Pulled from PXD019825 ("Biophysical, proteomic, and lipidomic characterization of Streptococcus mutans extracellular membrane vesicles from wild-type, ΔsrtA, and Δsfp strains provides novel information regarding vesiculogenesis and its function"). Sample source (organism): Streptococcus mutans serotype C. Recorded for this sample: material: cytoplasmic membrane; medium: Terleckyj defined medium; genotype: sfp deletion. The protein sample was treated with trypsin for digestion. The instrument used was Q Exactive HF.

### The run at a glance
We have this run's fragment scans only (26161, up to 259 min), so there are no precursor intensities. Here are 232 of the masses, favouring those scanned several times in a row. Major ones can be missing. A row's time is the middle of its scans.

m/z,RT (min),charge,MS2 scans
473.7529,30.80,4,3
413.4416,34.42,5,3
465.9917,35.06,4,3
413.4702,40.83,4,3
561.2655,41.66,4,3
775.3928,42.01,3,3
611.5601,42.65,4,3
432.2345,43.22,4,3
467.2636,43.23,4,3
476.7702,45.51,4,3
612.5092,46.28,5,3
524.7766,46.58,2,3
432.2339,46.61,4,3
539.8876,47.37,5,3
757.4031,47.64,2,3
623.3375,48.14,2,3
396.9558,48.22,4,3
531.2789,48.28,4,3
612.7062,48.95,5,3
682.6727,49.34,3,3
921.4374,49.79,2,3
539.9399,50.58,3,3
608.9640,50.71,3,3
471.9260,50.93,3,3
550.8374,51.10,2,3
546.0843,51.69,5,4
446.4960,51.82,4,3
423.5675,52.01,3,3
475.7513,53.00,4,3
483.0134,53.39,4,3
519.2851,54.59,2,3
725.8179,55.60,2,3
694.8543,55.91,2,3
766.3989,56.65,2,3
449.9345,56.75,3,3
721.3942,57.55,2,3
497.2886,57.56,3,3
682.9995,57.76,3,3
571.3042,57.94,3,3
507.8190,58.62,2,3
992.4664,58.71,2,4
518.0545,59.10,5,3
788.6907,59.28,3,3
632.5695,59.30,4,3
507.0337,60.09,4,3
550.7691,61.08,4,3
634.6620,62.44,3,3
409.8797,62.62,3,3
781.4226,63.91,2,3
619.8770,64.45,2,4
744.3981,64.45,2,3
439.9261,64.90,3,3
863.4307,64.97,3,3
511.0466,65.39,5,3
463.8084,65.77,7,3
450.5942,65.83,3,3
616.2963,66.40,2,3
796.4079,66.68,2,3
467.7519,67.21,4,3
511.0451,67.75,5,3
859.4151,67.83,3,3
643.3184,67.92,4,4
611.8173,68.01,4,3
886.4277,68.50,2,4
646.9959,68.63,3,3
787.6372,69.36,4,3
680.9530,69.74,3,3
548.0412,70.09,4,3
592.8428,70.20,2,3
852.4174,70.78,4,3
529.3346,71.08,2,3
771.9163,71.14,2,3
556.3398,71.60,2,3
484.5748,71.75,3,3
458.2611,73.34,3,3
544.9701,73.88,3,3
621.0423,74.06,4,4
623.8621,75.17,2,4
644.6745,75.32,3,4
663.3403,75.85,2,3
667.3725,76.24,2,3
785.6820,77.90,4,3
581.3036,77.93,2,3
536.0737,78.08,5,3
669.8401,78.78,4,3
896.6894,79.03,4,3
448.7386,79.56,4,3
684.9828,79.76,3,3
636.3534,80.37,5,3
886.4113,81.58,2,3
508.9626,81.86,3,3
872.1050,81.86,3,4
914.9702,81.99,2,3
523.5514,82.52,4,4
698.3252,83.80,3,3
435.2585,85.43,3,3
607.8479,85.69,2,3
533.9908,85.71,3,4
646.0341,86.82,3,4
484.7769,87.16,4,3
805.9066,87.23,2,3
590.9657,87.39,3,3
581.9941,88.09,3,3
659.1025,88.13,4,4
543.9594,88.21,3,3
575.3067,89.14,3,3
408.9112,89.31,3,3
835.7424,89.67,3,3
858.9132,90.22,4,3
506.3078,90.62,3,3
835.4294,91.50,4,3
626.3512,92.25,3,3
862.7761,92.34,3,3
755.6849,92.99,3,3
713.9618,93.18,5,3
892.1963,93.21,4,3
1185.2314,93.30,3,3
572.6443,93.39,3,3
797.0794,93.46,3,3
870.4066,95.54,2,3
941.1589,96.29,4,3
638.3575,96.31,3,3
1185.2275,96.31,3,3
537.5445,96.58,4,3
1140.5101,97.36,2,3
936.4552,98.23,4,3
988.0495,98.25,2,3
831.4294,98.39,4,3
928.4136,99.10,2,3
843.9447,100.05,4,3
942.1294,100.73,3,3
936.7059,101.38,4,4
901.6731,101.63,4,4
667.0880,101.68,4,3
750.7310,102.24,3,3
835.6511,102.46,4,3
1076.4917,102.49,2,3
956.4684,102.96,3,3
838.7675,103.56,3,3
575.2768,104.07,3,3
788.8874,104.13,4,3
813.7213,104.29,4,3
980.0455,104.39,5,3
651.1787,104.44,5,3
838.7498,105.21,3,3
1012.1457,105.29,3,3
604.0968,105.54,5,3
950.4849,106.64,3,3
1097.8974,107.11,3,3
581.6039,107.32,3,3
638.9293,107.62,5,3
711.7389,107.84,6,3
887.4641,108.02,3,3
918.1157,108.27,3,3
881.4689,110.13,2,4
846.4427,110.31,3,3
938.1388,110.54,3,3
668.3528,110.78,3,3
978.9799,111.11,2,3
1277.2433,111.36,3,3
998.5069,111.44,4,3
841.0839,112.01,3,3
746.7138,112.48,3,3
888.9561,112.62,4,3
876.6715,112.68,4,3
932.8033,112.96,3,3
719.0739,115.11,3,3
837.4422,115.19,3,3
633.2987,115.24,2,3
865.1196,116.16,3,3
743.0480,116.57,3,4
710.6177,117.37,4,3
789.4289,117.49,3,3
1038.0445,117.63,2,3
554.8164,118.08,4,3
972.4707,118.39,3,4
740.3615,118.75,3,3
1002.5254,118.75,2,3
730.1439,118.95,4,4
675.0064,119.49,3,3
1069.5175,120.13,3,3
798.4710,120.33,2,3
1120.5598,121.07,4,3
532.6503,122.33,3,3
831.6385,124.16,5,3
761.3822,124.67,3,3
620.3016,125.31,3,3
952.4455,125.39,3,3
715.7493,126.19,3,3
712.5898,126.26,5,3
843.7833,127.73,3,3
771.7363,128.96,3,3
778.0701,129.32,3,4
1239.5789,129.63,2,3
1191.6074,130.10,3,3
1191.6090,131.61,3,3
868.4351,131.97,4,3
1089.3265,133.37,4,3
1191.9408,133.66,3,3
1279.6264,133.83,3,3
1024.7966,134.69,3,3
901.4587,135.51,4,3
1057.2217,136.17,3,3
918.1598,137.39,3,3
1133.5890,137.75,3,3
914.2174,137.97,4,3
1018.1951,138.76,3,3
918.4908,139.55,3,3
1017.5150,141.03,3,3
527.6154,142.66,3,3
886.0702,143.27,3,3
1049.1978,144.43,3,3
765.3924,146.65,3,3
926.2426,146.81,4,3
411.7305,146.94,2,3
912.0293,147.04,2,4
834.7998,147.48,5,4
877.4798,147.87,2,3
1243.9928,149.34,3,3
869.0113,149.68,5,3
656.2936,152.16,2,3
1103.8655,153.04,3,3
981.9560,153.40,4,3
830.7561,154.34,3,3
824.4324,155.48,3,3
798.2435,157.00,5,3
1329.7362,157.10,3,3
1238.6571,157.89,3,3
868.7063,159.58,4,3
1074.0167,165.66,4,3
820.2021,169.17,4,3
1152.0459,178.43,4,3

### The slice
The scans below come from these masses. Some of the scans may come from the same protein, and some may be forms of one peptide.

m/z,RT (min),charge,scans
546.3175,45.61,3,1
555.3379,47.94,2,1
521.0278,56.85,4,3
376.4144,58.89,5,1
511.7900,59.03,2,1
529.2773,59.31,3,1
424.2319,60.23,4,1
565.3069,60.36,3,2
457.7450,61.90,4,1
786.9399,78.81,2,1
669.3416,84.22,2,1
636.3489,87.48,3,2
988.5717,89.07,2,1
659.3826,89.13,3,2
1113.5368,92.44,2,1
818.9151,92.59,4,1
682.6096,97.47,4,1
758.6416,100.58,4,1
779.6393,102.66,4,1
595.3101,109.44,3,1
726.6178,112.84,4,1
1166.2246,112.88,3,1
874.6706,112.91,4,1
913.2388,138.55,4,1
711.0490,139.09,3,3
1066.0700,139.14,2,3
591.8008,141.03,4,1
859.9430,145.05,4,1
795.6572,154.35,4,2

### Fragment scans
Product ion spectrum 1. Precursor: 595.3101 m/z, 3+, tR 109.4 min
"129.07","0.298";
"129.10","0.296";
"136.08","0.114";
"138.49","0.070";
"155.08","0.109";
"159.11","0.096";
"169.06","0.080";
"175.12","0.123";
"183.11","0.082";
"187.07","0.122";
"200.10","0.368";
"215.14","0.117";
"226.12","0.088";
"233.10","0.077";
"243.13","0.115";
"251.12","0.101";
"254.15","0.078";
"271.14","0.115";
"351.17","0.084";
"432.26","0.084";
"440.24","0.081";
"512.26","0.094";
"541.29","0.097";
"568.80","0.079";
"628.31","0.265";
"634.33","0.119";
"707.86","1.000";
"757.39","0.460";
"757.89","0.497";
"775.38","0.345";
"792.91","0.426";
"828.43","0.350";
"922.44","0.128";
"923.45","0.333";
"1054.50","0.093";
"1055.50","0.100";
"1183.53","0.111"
Peak assignments:
175.12  y1
432.26  y4
512.26  y10^2
568.80  y11^2
634.33  y12^2
707.86  y13^2
757.39  y14^2
792.91  y15^2
828.43  y16^2
129.07  b2
200.10  b3
271.14  b4
757.89  y14^2 iso1
Best candidate: GAAAVFMLGAEAIQVGTR with a sodium ion in place of a proton (+21.982 Da) (unlocalised) (0.90)

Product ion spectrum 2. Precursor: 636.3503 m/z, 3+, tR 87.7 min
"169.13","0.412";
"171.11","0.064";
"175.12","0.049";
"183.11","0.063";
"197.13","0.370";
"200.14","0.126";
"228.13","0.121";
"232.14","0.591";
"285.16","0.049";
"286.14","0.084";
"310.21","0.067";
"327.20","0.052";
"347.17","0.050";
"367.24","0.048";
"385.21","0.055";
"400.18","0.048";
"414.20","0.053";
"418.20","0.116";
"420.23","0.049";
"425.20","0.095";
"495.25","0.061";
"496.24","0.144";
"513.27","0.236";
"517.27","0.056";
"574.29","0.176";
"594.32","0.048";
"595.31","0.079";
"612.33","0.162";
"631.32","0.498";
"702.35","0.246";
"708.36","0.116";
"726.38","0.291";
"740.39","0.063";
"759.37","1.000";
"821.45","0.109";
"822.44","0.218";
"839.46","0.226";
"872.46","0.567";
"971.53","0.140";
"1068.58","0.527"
Peak assignments:
175.12  y1
232.14  y2
347.17  y3
418.20  y4
517.27  y5
574.29  y6
631.32  y7
702.35  y8
759.37  y9
872.46  y10
971.53  y11
1068.58  y12
228.13  b2
327.20  b3
513.27  b5
612.33  b6
726.38  b7
839.46  b8
425.20  b4-17
495.25  b5-18
496.24  b5-17
594.32  b6-18
595.31  b6-17
708.36  b7-18
821.45  b8-18
822.44  b8-17
200.14  a2
169.13  PV-28 internal
171.11  AV internal
197.13  PV internal
285.16  AVN internal
286.14  VDA internal
310.21  IPV internal
367.24  PVIG internal
385.21  VVDA internal
400.18  DAVN internal
Best candidate: QVVDAVNIPVIGAGGVADGR (0.99)

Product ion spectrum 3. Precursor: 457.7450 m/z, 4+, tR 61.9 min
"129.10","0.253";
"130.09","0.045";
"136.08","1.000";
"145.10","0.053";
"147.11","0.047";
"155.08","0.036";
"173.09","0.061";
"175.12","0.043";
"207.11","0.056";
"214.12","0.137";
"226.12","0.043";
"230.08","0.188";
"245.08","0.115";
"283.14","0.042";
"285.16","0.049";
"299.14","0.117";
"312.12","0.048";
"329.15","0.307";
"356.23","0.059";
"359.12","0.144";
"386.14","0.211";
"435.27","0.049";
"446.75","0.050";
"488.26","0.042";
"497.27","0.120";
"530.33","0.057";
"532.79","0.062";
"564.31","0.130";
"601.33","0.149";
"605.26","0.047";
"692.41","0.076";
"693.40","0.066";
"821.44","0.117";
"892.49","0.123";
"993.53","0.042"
Peak assignments:
175.12  y1
435.27  y3
564.31  y4
692.41  y5
821.44  y6
892.49  y7
446.75  y7^2
993.53  y8
497.27  y8^2
532.79  y9^2
356.23  b3
601.33  b6
226.12  b2-17
145.10  AT-28 internal
155.08  AT-18 internal
173.09  AT internal
136.08  imm(Y)
Best candidate: NKLSSAYATAEKEFLR (0.99)

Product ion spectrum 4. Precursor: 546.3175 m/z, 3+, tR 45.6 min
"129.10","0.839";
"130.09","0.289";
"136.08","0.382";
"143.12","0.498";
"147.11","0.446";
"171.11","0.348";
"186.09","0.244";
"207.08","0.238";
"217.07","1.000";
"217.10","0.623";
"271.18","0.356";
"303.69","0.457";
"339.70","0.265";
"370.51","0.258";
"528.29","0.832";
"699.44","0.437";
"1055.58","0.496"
Peak assignments:
147.11  y1
699.44  y6
1055.58  y11
528.29  y11^2
186.09  b3
129.10  y1-18
130.09  y1-17
Best candidate: AGGLGIIGGGNAPKEVVK (0.60); something unlisted (0.40)

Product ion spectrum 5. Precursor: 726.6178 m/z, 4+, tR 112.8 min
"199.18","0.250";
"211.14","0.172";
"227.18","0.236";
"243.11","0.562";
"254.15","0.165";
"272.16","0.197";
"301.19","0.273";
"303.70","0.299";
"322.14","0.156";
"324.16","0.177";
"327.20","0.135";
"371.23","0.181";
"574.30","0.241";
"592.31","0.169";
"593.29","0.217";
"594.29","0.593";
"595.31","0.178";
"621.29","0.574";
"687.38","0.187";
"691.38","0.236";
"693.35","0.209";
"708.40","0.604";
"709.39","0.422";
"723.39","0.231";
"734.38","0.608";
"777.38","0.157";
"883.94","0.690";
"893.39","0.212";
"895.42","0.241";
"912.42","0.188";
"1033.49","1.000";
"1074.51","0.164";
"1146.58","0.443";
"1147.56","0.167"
Peak assignments:
594.29  y5
693.35  y6
1033.49  y9
1146.58  y10
883.94  y16^2
322.14  b3
893.39  b8-18
324.16  SHV internal
621.29  PAESHV internal
Best candidate: GYTFDDVLLIPAESHVLPNEVSMQTK (0.60); something unlisted (0.40)

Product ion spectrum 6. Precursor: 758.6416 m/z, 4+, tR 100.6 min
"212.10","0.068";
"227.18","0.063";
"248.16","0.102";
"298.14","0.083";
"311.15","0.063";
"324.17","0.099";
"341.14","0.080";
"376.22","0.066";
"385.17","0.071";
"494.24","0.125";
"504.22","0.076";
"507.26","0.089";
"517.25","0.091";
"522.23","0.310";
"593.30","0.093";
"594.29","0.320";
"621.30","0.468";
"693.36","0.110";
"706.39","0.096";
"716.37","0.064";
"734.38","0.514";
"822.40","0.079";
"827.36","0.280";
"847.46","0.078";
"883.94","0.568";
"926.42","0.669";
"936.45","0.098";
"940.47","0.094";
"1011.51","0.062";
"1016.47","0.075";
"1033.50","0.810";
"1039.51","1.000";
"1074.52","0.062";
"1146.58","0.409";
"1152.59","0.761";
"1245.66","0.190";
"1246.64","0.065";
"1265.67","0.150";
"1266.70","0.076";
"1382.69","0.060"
Peak assignments:
248.16  y2
376.22  y3
507.26  y4
594.29  y5
693.36  y6
822.40  y7
936.45  y8
1033.50  y9
517.25  y9^2
1146.58  y10
1245.66  y11
1382.69  y12
883.94  y16^2
940.47  y17^2
827.36  b7
926.42  b8
1039.51  b9
1152.59  b10
1265.67  b11
1016.47  y9-17
1011.51  a9
212.10  PN internal
227.18  LL internal
298.14  PAE internal
324.17  SHV internal
341.14  PNE internal
385.17  PAES internal
522.23  PAESH internal
621.30  PAESHV internal
Best candidate: KGYTFDDVLLIPAESHVLPNEVSMQTK (0.99)

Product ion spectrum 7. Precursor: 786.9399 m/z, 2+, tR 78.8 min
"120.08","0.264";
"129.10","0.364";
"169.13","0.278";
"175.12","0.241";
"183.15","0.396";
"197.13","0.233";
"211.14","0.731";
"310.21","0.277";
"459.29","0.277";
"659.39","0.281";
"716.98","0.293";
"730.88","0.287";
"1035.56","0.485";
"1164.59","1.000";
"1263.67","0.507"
Peak assignments:
175.12  y1
659.39  y7
1035.56  y10
1164.59  y11
1263.67  y12
211.14  b2
310.21  b3
183.15  a2
169.13  PV-28 internal
197.13  PV internal
120.08  imm(F)
Best candidate: LPVVETFQGAGIVSR (0.90)

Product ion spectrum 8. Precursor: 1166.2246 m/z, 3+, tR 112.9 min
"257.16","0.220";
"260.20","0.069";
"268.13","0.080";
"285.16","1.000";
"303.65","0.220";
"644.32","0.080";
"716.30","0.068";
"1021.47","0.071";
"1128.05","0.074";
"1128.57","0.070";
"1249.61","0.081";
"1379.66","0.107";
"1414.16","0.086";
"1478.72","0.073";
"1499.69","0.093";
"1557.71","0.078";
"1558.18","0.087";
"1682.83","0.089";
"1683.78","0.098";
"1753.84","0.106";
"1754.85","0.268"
Peak assignments:
260.20  y2
1021.47  y8
1379.66  y11
1478.72  y12
1682.83  y14
1753.84  y15
285.16  b3
268.13  b3-17
257.16  a3
1754.85  y15 iso1
Best candidate: NAVVDGDVDNGSVMAGQIAGFVTKEETC[Carbamidomethyl]EEILK as its M+1 isotope (0.25); NAVVDGDVDN[Deamidated]GSVMAGQIAGFVTKEETC[Carbamidomethyl]EEILK (0.20); NAVVDGDVDNGSVMAGQ[Deamidated]IAGFVTKEETC[Carbamidomethyl]EEILK (0.10); something unlisted (0.45)

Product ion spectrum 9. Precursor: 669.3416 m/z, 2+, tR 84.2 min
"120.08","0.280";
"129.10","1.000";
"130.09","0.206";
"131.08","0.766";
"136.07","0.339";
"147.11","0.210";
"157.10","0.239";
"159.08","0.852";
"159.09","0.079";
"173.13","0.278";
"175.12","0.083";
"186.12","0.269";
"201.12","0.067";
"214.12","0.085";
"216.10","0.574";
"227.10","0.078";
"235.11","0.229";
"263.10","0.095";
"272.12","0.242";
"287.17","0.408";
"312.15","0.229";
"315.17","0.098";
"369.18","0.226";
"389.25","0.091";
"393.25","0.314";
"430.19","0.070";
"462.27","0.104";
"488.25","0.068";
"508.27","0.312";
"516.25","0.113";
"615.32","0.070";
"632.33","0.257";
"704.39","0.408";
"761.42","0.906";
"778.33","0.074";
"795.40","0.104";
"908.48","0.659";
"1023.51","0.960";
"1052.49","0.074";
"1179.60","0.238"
Peak assignments:
147.11  y1
393.25  y3
508.27  y4
704.39  y6
761.42  y7
908.48  y8
1023.51  y9
1179.60  y11
159.08  b2
216.10  b3
315.17  b4
430.19  b5
129.10  y1-18
130.09  y1-17
131.08  a2
287.17  a4
157.10  GV internal
235.11  DF-28 internal
263.10  DF internal
272.12  GVD internal
312.15  PVD internal
369.18  GPVD internal
120.08  imm(F)
Best candidate: SAGVDFGPVDFVK (0.99)

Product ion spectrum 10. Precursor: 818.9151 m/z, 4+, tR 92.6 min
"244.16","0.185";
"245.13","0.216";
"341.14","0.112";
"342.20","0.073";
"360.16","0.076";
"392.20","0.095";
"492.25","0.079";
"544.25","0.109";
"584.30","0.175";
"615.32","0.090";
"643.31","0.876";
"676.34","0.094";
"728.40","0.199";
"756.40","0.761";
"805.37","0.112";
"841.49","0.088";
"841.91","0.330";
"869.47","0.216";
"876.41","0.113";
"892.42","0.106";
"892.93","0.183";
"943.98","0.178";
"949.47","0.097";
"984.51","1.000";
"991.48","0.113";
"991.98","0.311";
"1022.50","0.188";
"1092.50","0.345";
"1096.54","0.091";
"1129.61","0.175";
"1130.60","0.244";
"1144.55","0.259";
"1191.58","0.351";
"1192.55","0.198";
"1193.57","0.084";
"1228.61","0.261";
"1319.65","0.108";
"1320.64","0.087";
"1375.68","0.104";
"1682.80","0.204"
Peak assignments:
676.34  y5
805.37  y6
876.41  y7
1092.50  y9
1191.58  y10
1319.65  y11
1682.80  y14
841.91  y14^2
892.42  y15^2
1022.50  y17^2
1144.55  y19^2
544.25  b5
643.31  b6
756.40  b7
869.47  b8
984.51  b9
1228.61  b11
1375.68  b12
1193.57  y20-17^2
615.32  a6
728.40  a7
245.13  PF internal
342.20  IID internal
392.20  PFF internal
492.25  PEHK internal
Best candidate: RSENGVIIDPFFLTPEHKVSEAEELMQR as its M+1 isotope (0.99)

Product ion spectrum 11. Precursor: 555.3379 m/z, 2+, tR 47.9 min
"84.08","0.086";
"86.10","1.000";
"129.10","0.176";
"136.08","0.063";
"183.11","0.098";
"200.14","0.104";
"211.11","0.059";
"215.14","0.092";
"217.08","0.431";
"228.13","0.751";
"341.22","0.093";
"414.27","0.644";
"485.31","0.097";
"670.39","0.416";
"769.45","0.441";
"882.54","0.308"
Peak assignments:
414.27  y4
485.31  y5
670.39  y7
769.45  y8
882.54  y9
228.13  b2
341.22  b3
129.10  y1-18
211.11  b2-17
200.14  a2
84.08  imm(K-17)
86.10  imm(L/I)
Best candidate: INIVGQAPGIK (0.99)

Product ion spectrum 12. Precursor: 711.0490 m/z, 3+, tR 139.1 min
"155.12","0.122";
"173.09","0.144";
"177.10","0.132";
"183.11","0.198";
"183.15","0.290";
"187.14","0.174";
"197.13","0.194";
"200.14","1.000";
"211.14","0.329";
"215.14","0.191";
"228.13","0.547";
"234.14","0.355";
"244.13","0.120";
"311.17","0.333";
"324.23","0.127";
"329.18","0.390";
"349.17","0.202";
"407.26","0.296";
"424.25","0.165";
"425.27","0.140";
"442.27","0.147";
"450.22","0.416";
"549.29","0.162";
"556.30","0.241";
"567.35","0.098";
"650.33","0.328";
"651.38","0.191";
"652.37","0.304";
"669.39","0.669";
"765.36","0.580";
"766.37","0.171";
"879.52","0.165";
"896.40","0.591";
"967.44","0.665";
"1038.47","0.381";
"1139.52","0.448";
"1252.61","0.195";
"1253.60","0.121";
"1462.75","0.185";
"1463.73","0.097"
Peak assignments:
234.14  y2
349.17  y3
450.22  y4
549.29  y5
650.33  y6
765.36  y7
896.40  y8
967.44  y9
1038.47  y10
1139.52  y11
1252.61  y12
1462.75  y14
228.13  b2
329.18  b3
442.27  b4
556.30  b5
669.39  b6
879.52  b8
311.17  b3-18
424.25  b4-18
651.38  b6-18
652.37  b6-17
200.14  a2
173.09  TA internal
183.15  IP-28 internal
187.14  LT-28 internal
197.13  LT-18 internal
211.14  IP internal
215.14  LT internal
244.13  TAA internal
324.23  IPI internal
567.35  PIITAA internal
Best candidate: NLTLNIPIITAAMDTVTDSK (0.99)

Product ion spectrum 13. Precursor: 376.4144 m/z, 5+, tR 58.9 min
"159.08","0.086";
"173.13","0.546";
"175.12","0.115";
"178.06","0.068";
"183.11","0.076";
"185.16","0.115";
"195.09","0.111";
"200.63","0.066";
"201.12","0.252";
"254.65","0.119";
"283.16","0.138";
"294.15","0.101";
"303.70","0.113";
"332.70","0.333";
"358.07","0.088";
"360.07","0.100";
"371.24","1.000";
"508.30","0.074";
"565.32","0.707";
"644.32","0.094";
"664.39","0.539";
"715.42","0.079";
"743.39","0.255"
Peak assignments:
175.12  y1
371.24  y3
508.30  y4
254.65  y4^2
565.32  y5
283.16  y5^2
664.39  y6
332.70  y6^2
743.39  b7
183.11  b2-17
159.08  SA internal
173.13  TV-28 internal
195.09  GH internal
201.12  TV internal
294.15  VGH internal
Best candidate: AKDIDTVISASIVGHPVR (0.90)

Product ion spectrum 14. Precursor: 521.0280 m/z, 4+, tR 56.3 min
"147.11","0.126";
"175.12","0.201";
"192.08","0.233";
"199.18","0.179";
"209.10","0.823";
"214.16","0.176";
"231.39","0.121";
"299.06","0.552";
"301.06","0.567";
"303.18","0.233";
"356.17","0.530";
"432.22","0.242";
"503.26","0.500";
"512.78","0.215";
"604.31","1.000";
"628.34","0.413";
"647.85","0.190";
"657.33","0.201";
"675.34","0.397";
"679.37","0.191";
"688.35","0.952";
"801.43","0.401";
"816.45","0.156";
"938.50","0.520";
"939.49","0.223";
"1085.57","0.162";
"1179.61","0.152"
Peak assignments:
175.12  y1
303.18  y3
432.22  y4
503.26  y5
604.31  y6
675.34  y7
679.37  y14^2
209.10  b2
356.17  b3
1179.61  b11
657.33  y7-18
816.45  b16-18^2
Best candidate: AHFPDRTLIAGNIATAEGAR (0.99)

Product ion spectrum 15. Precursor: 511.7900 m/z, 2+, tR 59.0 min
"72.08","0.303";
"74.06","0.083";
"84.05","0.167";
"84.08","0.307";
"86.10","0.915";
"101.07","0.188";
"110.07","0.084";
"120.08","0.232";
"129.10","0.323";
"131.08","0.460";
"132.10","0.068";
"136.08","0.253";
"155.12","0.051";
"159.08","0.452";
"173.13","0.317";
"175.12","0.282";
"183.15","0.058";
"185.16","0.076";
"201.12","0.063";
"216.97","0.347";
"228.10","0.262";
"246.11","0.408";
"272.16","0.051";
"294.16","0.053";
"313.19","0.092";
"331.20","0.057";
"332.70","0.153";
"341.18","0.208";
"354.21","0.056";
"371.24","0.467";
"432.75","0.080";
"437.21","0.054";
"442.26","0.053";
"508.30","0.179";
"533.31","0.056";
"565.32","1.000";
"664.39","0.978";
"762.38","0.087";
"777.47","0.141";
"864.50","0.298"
Relative to scan 13, the neutral mass is about 855.47 Da lighter. Shared peaks include scan 13's y1, y3, y4, y5, y6 and y6^2.
Peak assignments:
175.12  y1
371.24  y3
508.30  y4
565.32  y5
664.39  y6
332.70  y6^2
777.47  y7
864.50  y8
432.75  y8^2
159.08  b2
246.11  b3
354.21  y3-17
228.10  b3-18
341.18  b4-18
131.08  a2
173.13  SI-28 internal
201.12  SI internal
272.16  ASI internal
294.16  VGH internal
72.08  imm(V)
86.10  imm(L/I)
110.07  imm(H)
Best candidate: SASIVGHPVR (0.99)

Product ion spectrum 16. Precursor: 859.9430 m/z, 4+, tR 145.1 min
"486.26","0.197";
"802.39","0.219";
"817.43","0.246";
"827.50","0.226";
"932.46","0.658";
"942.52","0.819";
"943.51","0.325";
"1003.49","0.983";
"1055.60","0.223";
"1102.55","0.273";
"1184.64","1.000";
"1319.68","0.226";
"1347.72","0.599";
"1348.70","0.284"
Peak assignments:
817.43  y9
932.46  y10
1003.49  y11
1102.55  y12
827.50  b7
942.52  b8
1055.60  b9
1184.64  b10
1347.72  b11
486.26  PIFQ internal
Best candidate: TRITELLDIEYPIFQGGMAWVADGDLAGAVSK (0.90)

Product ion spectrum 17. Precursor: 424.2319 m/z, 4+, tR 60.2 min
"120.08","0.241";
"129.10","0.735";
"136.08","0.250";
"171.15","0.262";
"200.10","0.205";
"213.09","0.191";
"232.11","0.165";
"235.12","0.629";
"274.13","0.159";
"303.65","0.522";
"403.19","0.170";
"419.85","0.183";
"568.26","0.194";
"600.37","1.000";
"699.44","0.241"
Peak assignments:
600.37  y5
699.44  y6
235.12  b2
568.26  b4
129.10  y1-18
403.19  b3-18
200.10  AQ internal
213.09  PD internal
120.08  imm(F)
Best candidate: HPWFEAQVVPDLKK (0.90)

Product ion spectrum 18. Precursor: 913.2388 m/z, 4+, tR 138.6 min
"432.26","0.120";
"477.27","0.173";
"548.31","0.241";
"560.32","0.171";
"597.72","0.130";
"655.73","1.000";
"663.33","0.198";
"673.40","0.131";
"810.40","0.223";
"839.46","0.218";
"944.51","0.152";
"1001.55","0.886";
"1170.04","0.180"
Peak assignments:
432.26  y4
560.32  y5
673.40  y6
944.51  y9
1001.55  y10
839.46  b8
Best candidate: QVVDAVNIPVIGAGGVADGRGAAAVFMLGAEAIQVGTR (0.60); something unlisted (0.40)

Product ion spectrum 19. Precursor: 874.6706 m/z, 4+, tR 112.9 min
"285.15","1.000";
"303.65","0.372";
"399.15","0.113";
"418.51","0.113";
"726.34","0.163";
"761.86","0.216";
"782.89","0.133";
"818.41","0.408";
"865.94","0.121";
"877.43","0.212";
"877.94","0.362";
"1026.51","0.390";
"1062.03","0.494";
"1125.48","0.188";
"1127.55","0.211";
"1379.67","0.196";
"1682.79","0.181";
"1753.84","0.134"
Peak assignments:
1753.84  y15
877.43  y15^2
1026.51  y18^2
1062.03  y19^2
1127.55  y20^2
285.15  b3
1682.79  y32-17^2
877.94  y15^2 iso1
Best candidate: NAVVDGDVDNGSVMAGQIAGFVTKEETC[Carbamidomethyl]EEILK (0.60); something unlisted (0.40)

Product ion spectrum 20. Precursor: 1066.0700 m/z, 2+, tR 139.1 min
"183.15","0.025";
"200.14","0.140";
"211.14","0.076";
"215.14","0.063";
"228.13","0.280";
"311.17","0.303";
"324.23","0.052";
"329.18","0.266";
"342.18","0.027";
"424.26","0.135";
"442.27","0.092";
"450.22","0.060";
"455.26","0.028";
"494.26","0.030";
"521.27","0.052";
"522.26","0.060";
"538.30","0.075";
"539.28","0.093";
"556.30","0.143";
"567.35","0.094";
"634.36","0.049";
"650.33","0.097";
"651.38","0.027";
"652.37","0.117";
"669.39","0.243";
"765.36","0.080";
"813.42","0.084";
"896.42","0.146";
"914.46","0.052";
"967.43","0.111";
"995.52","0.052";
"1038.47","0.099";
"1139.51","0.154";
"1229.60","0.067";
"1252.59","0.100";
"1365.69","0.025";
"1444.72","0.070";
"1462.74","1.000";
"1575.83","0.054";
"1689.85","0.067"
Same neutral mass as scan 12, at another charge and at about the same time. Recurring here: that scan's y4, y6, y7, y9, y10, y11, y12 and y14.
Peak assignments:
450.22  y4
650.33  y6
765.36  y7
967.43  y9
1038.47  y10
1139.51  y11
1252.59  y12
1365.69  y13
1462.74  y14
1575.83  y15
1689.85  y16
228.13  b2
329.18  b3
442.27  b4
556.30  b5
669.39  b6
1444.72  y14-18
311.17  b3-18
424.26  b4-18
538.30  b5-18
539.28  b5-17
651.38  b6-18
652.37  b6-17
200.14  a2
183.15  IP-28 internal
211.14  IP internal
215.14  LT internal
324.23  IPI internal
567.35  PIITAA internal
Best candidate: NLTLNIPIITAAMDTVTDSK (0.99)

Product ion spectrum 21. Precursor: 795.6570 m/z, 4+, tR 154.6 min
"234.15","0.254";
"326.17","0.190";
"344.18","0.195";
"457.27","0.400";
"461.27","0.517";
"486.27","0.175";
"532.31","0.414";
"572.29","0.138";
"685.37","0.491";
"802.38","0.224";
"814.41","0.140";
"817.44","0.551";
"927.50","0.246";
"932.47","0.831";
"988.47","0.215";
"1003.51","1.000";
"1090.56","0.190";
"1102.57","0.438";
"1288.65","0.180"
Compared with scan 16, this peptide measures about 257.14 Da lighter. The peaks in common include scan 16's y9, y10, y11 and y12. Shifted by that mass: scan 16's b8 to 685.37 (b6 here), b10 to 927.50 (b8 here), b11 to 1090.56 (b9 here).
Peak assignments:
234.15  y2
461.27  y5
532.31  y6
817.44  y9
932.47  y10
1003.51  y11
1102.57  y12
1288.65  y13
344.18  b3
457.27  b4
685.37  b6
927.50  b8
1090.56  b9
988.47  y20-17^2
326.17  b3-18
Best candidate: ITELLDIEYPIFQGGMAWVADGDLAGAVSK (0.90)

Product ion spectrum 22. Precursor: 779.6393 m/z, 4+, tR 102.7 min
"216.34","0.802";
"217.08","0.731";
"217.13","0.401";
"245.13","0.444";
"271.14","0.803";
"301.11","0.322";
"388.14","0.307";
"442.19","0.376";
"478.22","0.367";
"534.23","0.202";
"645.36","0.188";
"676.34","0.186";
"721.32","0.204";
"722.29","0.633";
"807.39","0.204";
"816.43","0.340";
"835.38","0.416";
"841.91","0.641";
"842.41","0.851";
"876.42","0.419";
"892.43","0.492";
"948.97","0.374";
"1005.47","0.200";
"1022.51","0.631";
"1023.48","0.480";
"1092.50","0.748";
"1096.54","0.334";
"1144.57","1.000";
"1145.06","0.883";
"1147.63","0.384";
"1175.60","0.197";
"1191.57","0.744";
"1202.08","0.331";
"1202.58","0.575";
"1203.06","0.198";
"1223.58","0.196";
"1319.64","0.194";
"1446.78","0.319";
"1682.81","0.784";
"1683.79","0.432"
Peak assignments:
676.34  y5
876.42  y7
1005.47  y8
1092.50  y9
1191.57  y10
1319.64  y11
1682.81  y14
841.91  y14^2
892.43  y15^2
948.97  y16^2
1022.51  y17^2
1144.57  y19^2
1202.08  y20^2
217.08  b2
388.14  b4
1202.58  b11-17
217.13  PF-28 internal
245.13  PF internal
271.14  NGV internal
301.11  ENG internal
842.41  y14^2 iso1
Best candidate: SENGVIIDPFFLTPEHKVSEAEELMQR (0.99)

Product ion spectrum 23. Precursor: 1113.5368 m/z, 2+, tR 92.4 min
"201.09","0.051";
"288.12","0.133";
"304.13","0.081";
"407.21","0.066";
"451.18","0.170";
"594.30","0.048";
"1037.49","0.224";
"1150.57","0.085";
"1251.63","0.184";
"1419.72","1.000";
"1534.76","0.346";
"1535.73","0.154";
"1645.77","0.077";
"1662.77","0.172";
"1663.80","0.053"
Peak assignments:
594.30  y5
1037.49  y9
1150.57  y10
1251.63  y11
1419.72  y13
1534.76  y14
451.18  b4
1645.77  y15-17
304.13  b3-18
288.12  SAE internal
Best candidate: YSAEIQDPATLSENIANAYR (0.90)

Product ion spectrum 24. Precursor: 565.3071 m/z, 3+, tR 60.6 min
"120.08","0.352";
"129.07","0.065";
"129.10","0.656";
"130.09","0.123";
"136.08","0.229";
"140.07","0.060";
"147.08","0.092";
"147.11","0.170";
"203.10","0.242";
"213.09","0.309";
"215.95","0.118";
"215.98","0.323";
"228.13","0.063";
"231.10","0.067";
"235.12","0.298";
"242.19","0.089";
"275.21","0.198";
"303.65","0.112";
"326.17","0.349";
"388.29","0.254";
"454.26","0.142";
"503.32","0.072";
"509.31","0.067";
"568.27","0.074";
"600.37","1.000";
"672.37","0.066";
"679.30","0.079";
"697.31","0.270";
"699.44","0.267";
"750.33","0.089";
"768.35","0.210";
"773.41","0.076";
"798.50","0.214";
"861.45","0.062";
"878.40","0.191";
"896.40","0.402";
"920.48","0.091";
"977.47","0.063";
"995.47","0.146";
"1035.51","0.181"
The same neutral mass as scan 17, in a different charge state and at about the same time. Shared peaks include scan 17's b2, b4, y5 and y6.
Peak assignments:
147.11  y1
275.21  y2
388.29  y3
503.32  y4
600.37  y5
699.44  y6
798.50  y7
235.12  b2
568.27  b4
697.31  b5
768.35  b6
896.40  b7
995.47  b8
129.10  y1-18
130.09  y1-17
679.30  b5-18
750.33  b6-18
878.40  b7-18
977.47  b8-18
213.09  PD internal
228.13  QV internal
242.19  LK internal
326.17  PDL internal
454.26  PDLK internal
120.08  imm(F)
Best candidate: HPWFEAQVVPDLKK (0.99)
Probably co-isolated: SSTGLNVDFTYAYKK (3+), giving y4 509.31, y5 672.37, y6 773.41, y8 1035.51

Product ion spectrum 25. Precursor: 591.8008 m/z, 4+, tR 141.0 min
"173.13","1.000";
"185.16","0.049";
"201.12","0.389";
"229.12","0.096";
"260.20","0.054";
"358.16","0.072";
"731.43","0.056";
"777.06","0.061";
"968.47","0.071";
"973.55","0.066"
Peak assignments:
260.20  y2
731.43  y6
973.55  y8
968.47  y15^2
201.12  b2
173.13  a2
229.12  VE internal
358.16  VEE internal
Best candidate: SLVEEMWQEMKEIEKDVLK (0.90)

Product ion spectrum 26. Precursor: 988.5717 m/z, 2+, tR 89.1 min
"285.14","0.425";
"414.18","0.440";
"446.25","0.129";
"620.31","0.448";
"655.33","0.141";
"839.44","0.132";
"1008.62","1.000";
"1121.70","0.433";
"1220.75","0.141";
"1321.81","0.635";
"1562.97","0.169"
Peak assignments:
1008.62  y10
1121.70  y11
1220.75  y12
1321.81  y13
1562.97  y16
285.14  b2
414.18  b3
655.33  b6
Best candidate: FHEAGITVIPVVPSVALAR (0.90)

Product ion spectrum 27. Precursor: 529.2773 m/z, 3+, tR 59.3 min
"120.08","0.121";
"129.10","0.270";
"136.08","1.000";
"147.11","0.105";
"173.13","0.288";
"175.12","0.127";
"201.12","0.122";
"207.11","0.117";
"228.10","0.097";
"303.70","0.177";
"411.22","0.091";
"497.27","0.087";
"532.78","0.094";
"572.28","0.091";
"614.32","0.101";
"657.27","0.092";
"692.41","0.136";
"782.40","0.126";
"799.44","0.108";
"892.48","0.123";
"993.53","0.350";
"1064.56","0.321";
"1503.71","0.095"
Compared with scan 3, this peptide measures about 242.14 Da lighter. Recurring here: scan 3's y1, y5, y7, y8, y8^2 and y9^2.
Peak assignments:
175.12  y1
692.41  y5
411.22  y6^2
892.48  y7
993.53  y8
497.27  y8^2
1064.56  y9
532.78  y9^2
614.32  y10^2
201.12  b2
173.13  a2
120.08  imm(F)
136.08  imm(Y)
Best candidate: LSSAYATAEKEFLR (0.99)

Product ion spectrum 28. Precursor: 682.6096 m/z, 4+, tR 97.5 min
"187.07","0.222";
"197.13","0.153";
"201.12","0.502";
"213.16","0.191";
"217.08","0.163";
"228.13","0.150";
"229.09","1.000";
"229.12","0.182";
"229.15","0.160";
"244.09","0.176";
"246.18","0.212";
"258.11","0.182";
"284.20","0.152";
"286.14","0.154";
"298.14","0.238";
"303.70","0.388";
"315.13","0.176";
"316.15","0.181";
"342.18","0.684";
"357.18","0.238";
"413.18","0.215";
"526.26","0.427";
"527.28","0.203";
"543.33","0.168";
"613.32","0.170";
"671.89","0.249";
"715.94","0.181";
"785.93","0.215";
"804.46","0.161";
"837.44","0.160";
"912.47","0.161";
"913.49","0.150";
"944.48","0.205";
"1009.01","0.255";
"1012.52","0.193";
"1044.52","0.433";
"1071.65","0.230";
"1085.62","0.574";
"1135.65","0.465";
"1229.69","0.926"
Peak assignments:
837.44  y7
1135.65  y10
785.93  y15^2
944.48  y18^2
1009.01  y19^2
1044.52  y20^2
357.18  b4
527.28  b6
1071.65  y10-64
1012.52  y20-64^2
Best candidate: LGADAVIAEGMEAGGHIGKLTTM[Oxidation]TLVR (0.90)

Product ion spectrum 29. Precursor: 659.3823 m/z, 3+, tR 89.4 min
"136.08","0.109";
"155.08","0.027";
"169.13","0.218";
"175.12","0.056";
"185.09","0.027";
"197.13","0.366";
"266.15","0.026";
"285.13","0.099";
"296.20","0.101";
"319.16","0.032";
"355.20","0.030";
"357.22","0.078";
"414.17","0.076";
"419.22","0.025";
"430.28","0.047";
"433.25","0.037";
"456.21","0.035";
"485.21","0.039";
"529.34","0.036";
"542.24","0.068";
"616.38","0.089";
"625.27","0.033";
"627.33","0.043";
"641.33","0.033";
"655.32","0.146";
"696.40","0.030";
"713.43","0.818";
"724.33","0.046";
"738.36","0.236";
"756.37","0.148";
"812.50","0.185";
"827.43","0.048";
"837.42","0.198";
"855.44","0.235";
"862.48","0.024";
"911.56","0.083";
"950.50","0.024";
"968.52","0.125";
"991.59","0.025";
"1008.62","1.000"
Same neutral mass as scan 26, in a different charge state and at about the same time. The peaks in common include scan 26's b2, b3, b6 and y10.
Peak assignments:
175.12  y1
430.28  y4
529.34  y5
616.38  y6
713.43  y7
357.22  y7^2
812.50  y8
911.56  y9
1008.62  y10
285.13  b2
414.17  b3
485.21  b4
542.24  b5
655.32  b6
756.37  b7
855.44  b8
968.52  b9
696.40  y7-17
991.59  y10-17
319.16  b6-18^2
738.36  b7-18
837.42  b8-18
419.22  b8-18^2
950.50  b9-18
627.33  a6
169.13  PV-28 internal
185.09  PS internal
197.13  PV internal
296.20  PVV internal
355.20  PSVA internal
Best candidate: FHEAGITVIPVVPSVALAR (0.99)

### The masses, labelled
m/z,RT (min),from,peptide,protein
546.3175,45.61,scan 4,AGGLGIIGGGNAPKEVVK (uncertain),"fabK, if the peptide is right"
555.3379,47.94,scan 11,INIVGQAPGIK,Uracil-DNA glycosylase family protein (A0AAX1K3S6)
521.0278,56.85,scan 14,AHFPDRTLIAGNIATAEGAR,guaB
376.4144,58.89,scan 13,AKDIDTVISASIVGHPVR,fabK
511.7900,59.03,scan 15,SASIVGHPVR,fabK
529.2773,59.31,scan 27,LSSAYATAEKEFLR,fabK
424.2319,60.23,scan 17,HPWFEAQVVPDLKK,Uracil-DNA glycosylase family protein (A0AAX1K3S6)
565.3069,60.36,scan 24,HPWFEAQVVPDLKK,Uracil-DNA glycosylase family protein (A0AAX1K3S6)
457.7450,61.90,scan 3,NKLSSAYATAEKEFLR,fabK
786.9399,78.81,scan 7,LPVVETFQGAGIVSR,alsS
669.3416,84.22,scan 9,SAGVDFGPVDFVK,alsS
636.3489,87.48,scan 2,QVVDAVNIPVIGAGGVADGR,fabK
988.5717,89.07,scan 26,FHEAGITVIPVVPSVALAR,fabK
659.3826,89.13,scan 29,FHEAGITVIPVVPSVALAR,fabK
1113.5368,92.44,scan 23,YSAEIQDPATLSENIANAYR,alsS
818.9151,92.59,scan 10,RSENGVIIDPFFLTPEHKVSEAEELMQR as its M+1 isotope,guaB
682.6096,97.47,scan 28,LGADAVIAEGMEAGGHIGKLTTM[Oxidation]TLVR,fabK
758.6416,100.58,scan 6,KGYTFDDVLLIPAESHVLPNEVSMQTK,guaB
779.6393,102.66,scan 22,SENGVIIDPFFLTPEHKVSEAEELMQR,guaB
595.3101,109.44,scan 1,"GAAAVFMLGAEAIQVGTR plus a sodium ion in place of a proton (+21.982 Da), site not determined",fabK
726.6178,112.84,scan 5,GYTFDDVLLIPAESHVLPNEVSMQTK (uncertain),"guaB, if the peptide is right"
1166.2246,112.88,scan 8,NAVVDGDVDNGSVMAGQIAGFVTKEETC[Carbamidomethyl]EEILK as its M+1 isotope (only a guess),"fabK, if the peptide is right"
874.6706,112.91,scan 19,NAVVDGDVDNGSVMAGQIAGFVTKEETC[Carbamidomethyl]EEILK (uncertain),"fabK, if the peptide is right"
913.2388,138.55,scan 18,QVVDAVNIPVIGAGGVADGRGAAAVFMLGAEAIQVGTR (uncertain),"fabK, if the peptide is right"
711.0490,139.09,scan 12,NLTLNIPIITAAMDTVTDSK,guaB
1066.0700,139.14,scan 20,NLTLNIPIITAAMDTVTDSK,guaB
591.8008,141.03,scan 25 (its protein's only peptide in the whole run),SLVEEMWQEMKEIEKDVLK,MarR family transcriptional regulator (A0AAX1K1X5) (rests on one peptide)
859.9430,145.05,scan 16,TRITELLDIEYPIFQGGMAWVADGDLAGAVSK,fabK
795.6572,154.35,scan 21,ITELLDIEYPIFQGGMAWVADGDLAGAVSK,fabK

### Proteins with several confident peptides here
- Scans 1, 2, 3, 13, 15, 16, 21, 26, 27, 28 and 29: 10 peptides of Probable nitronate monooxygenase (fabK, A0AAX1K2D7). These scans cover residues 3-34, 106-124, 129-193, 213-230 and 234-249 of its 321 residues. Scans 4, 8, 18 and 19 may belong here too.
- Scans 6, 10, 12, 14, 20 and 22: 5 peptides of Inosine-5'-monophosphate dehydrogenase (guaB, A0AAX1K1D5). These scans cover residues 11-37, 41-60, 92-119 and 271-290 of its 493 residues. Scan 5 may belong here too.
- Scans 7, 9 and 23: 3 peptides of Acetolactate synthase AlsS (alsS, A0AAX1K318). These scans cover residues 131-150, 233-247 and 489-501 of its 559 residues.
- Scans 11, 17 and 24: 2 peptides of Uracil-DNA glycosylase family protein (IGS65_002125, A0AAX1K3S6). These scans cover residues 37-47 and 173-186 of its 195 residues.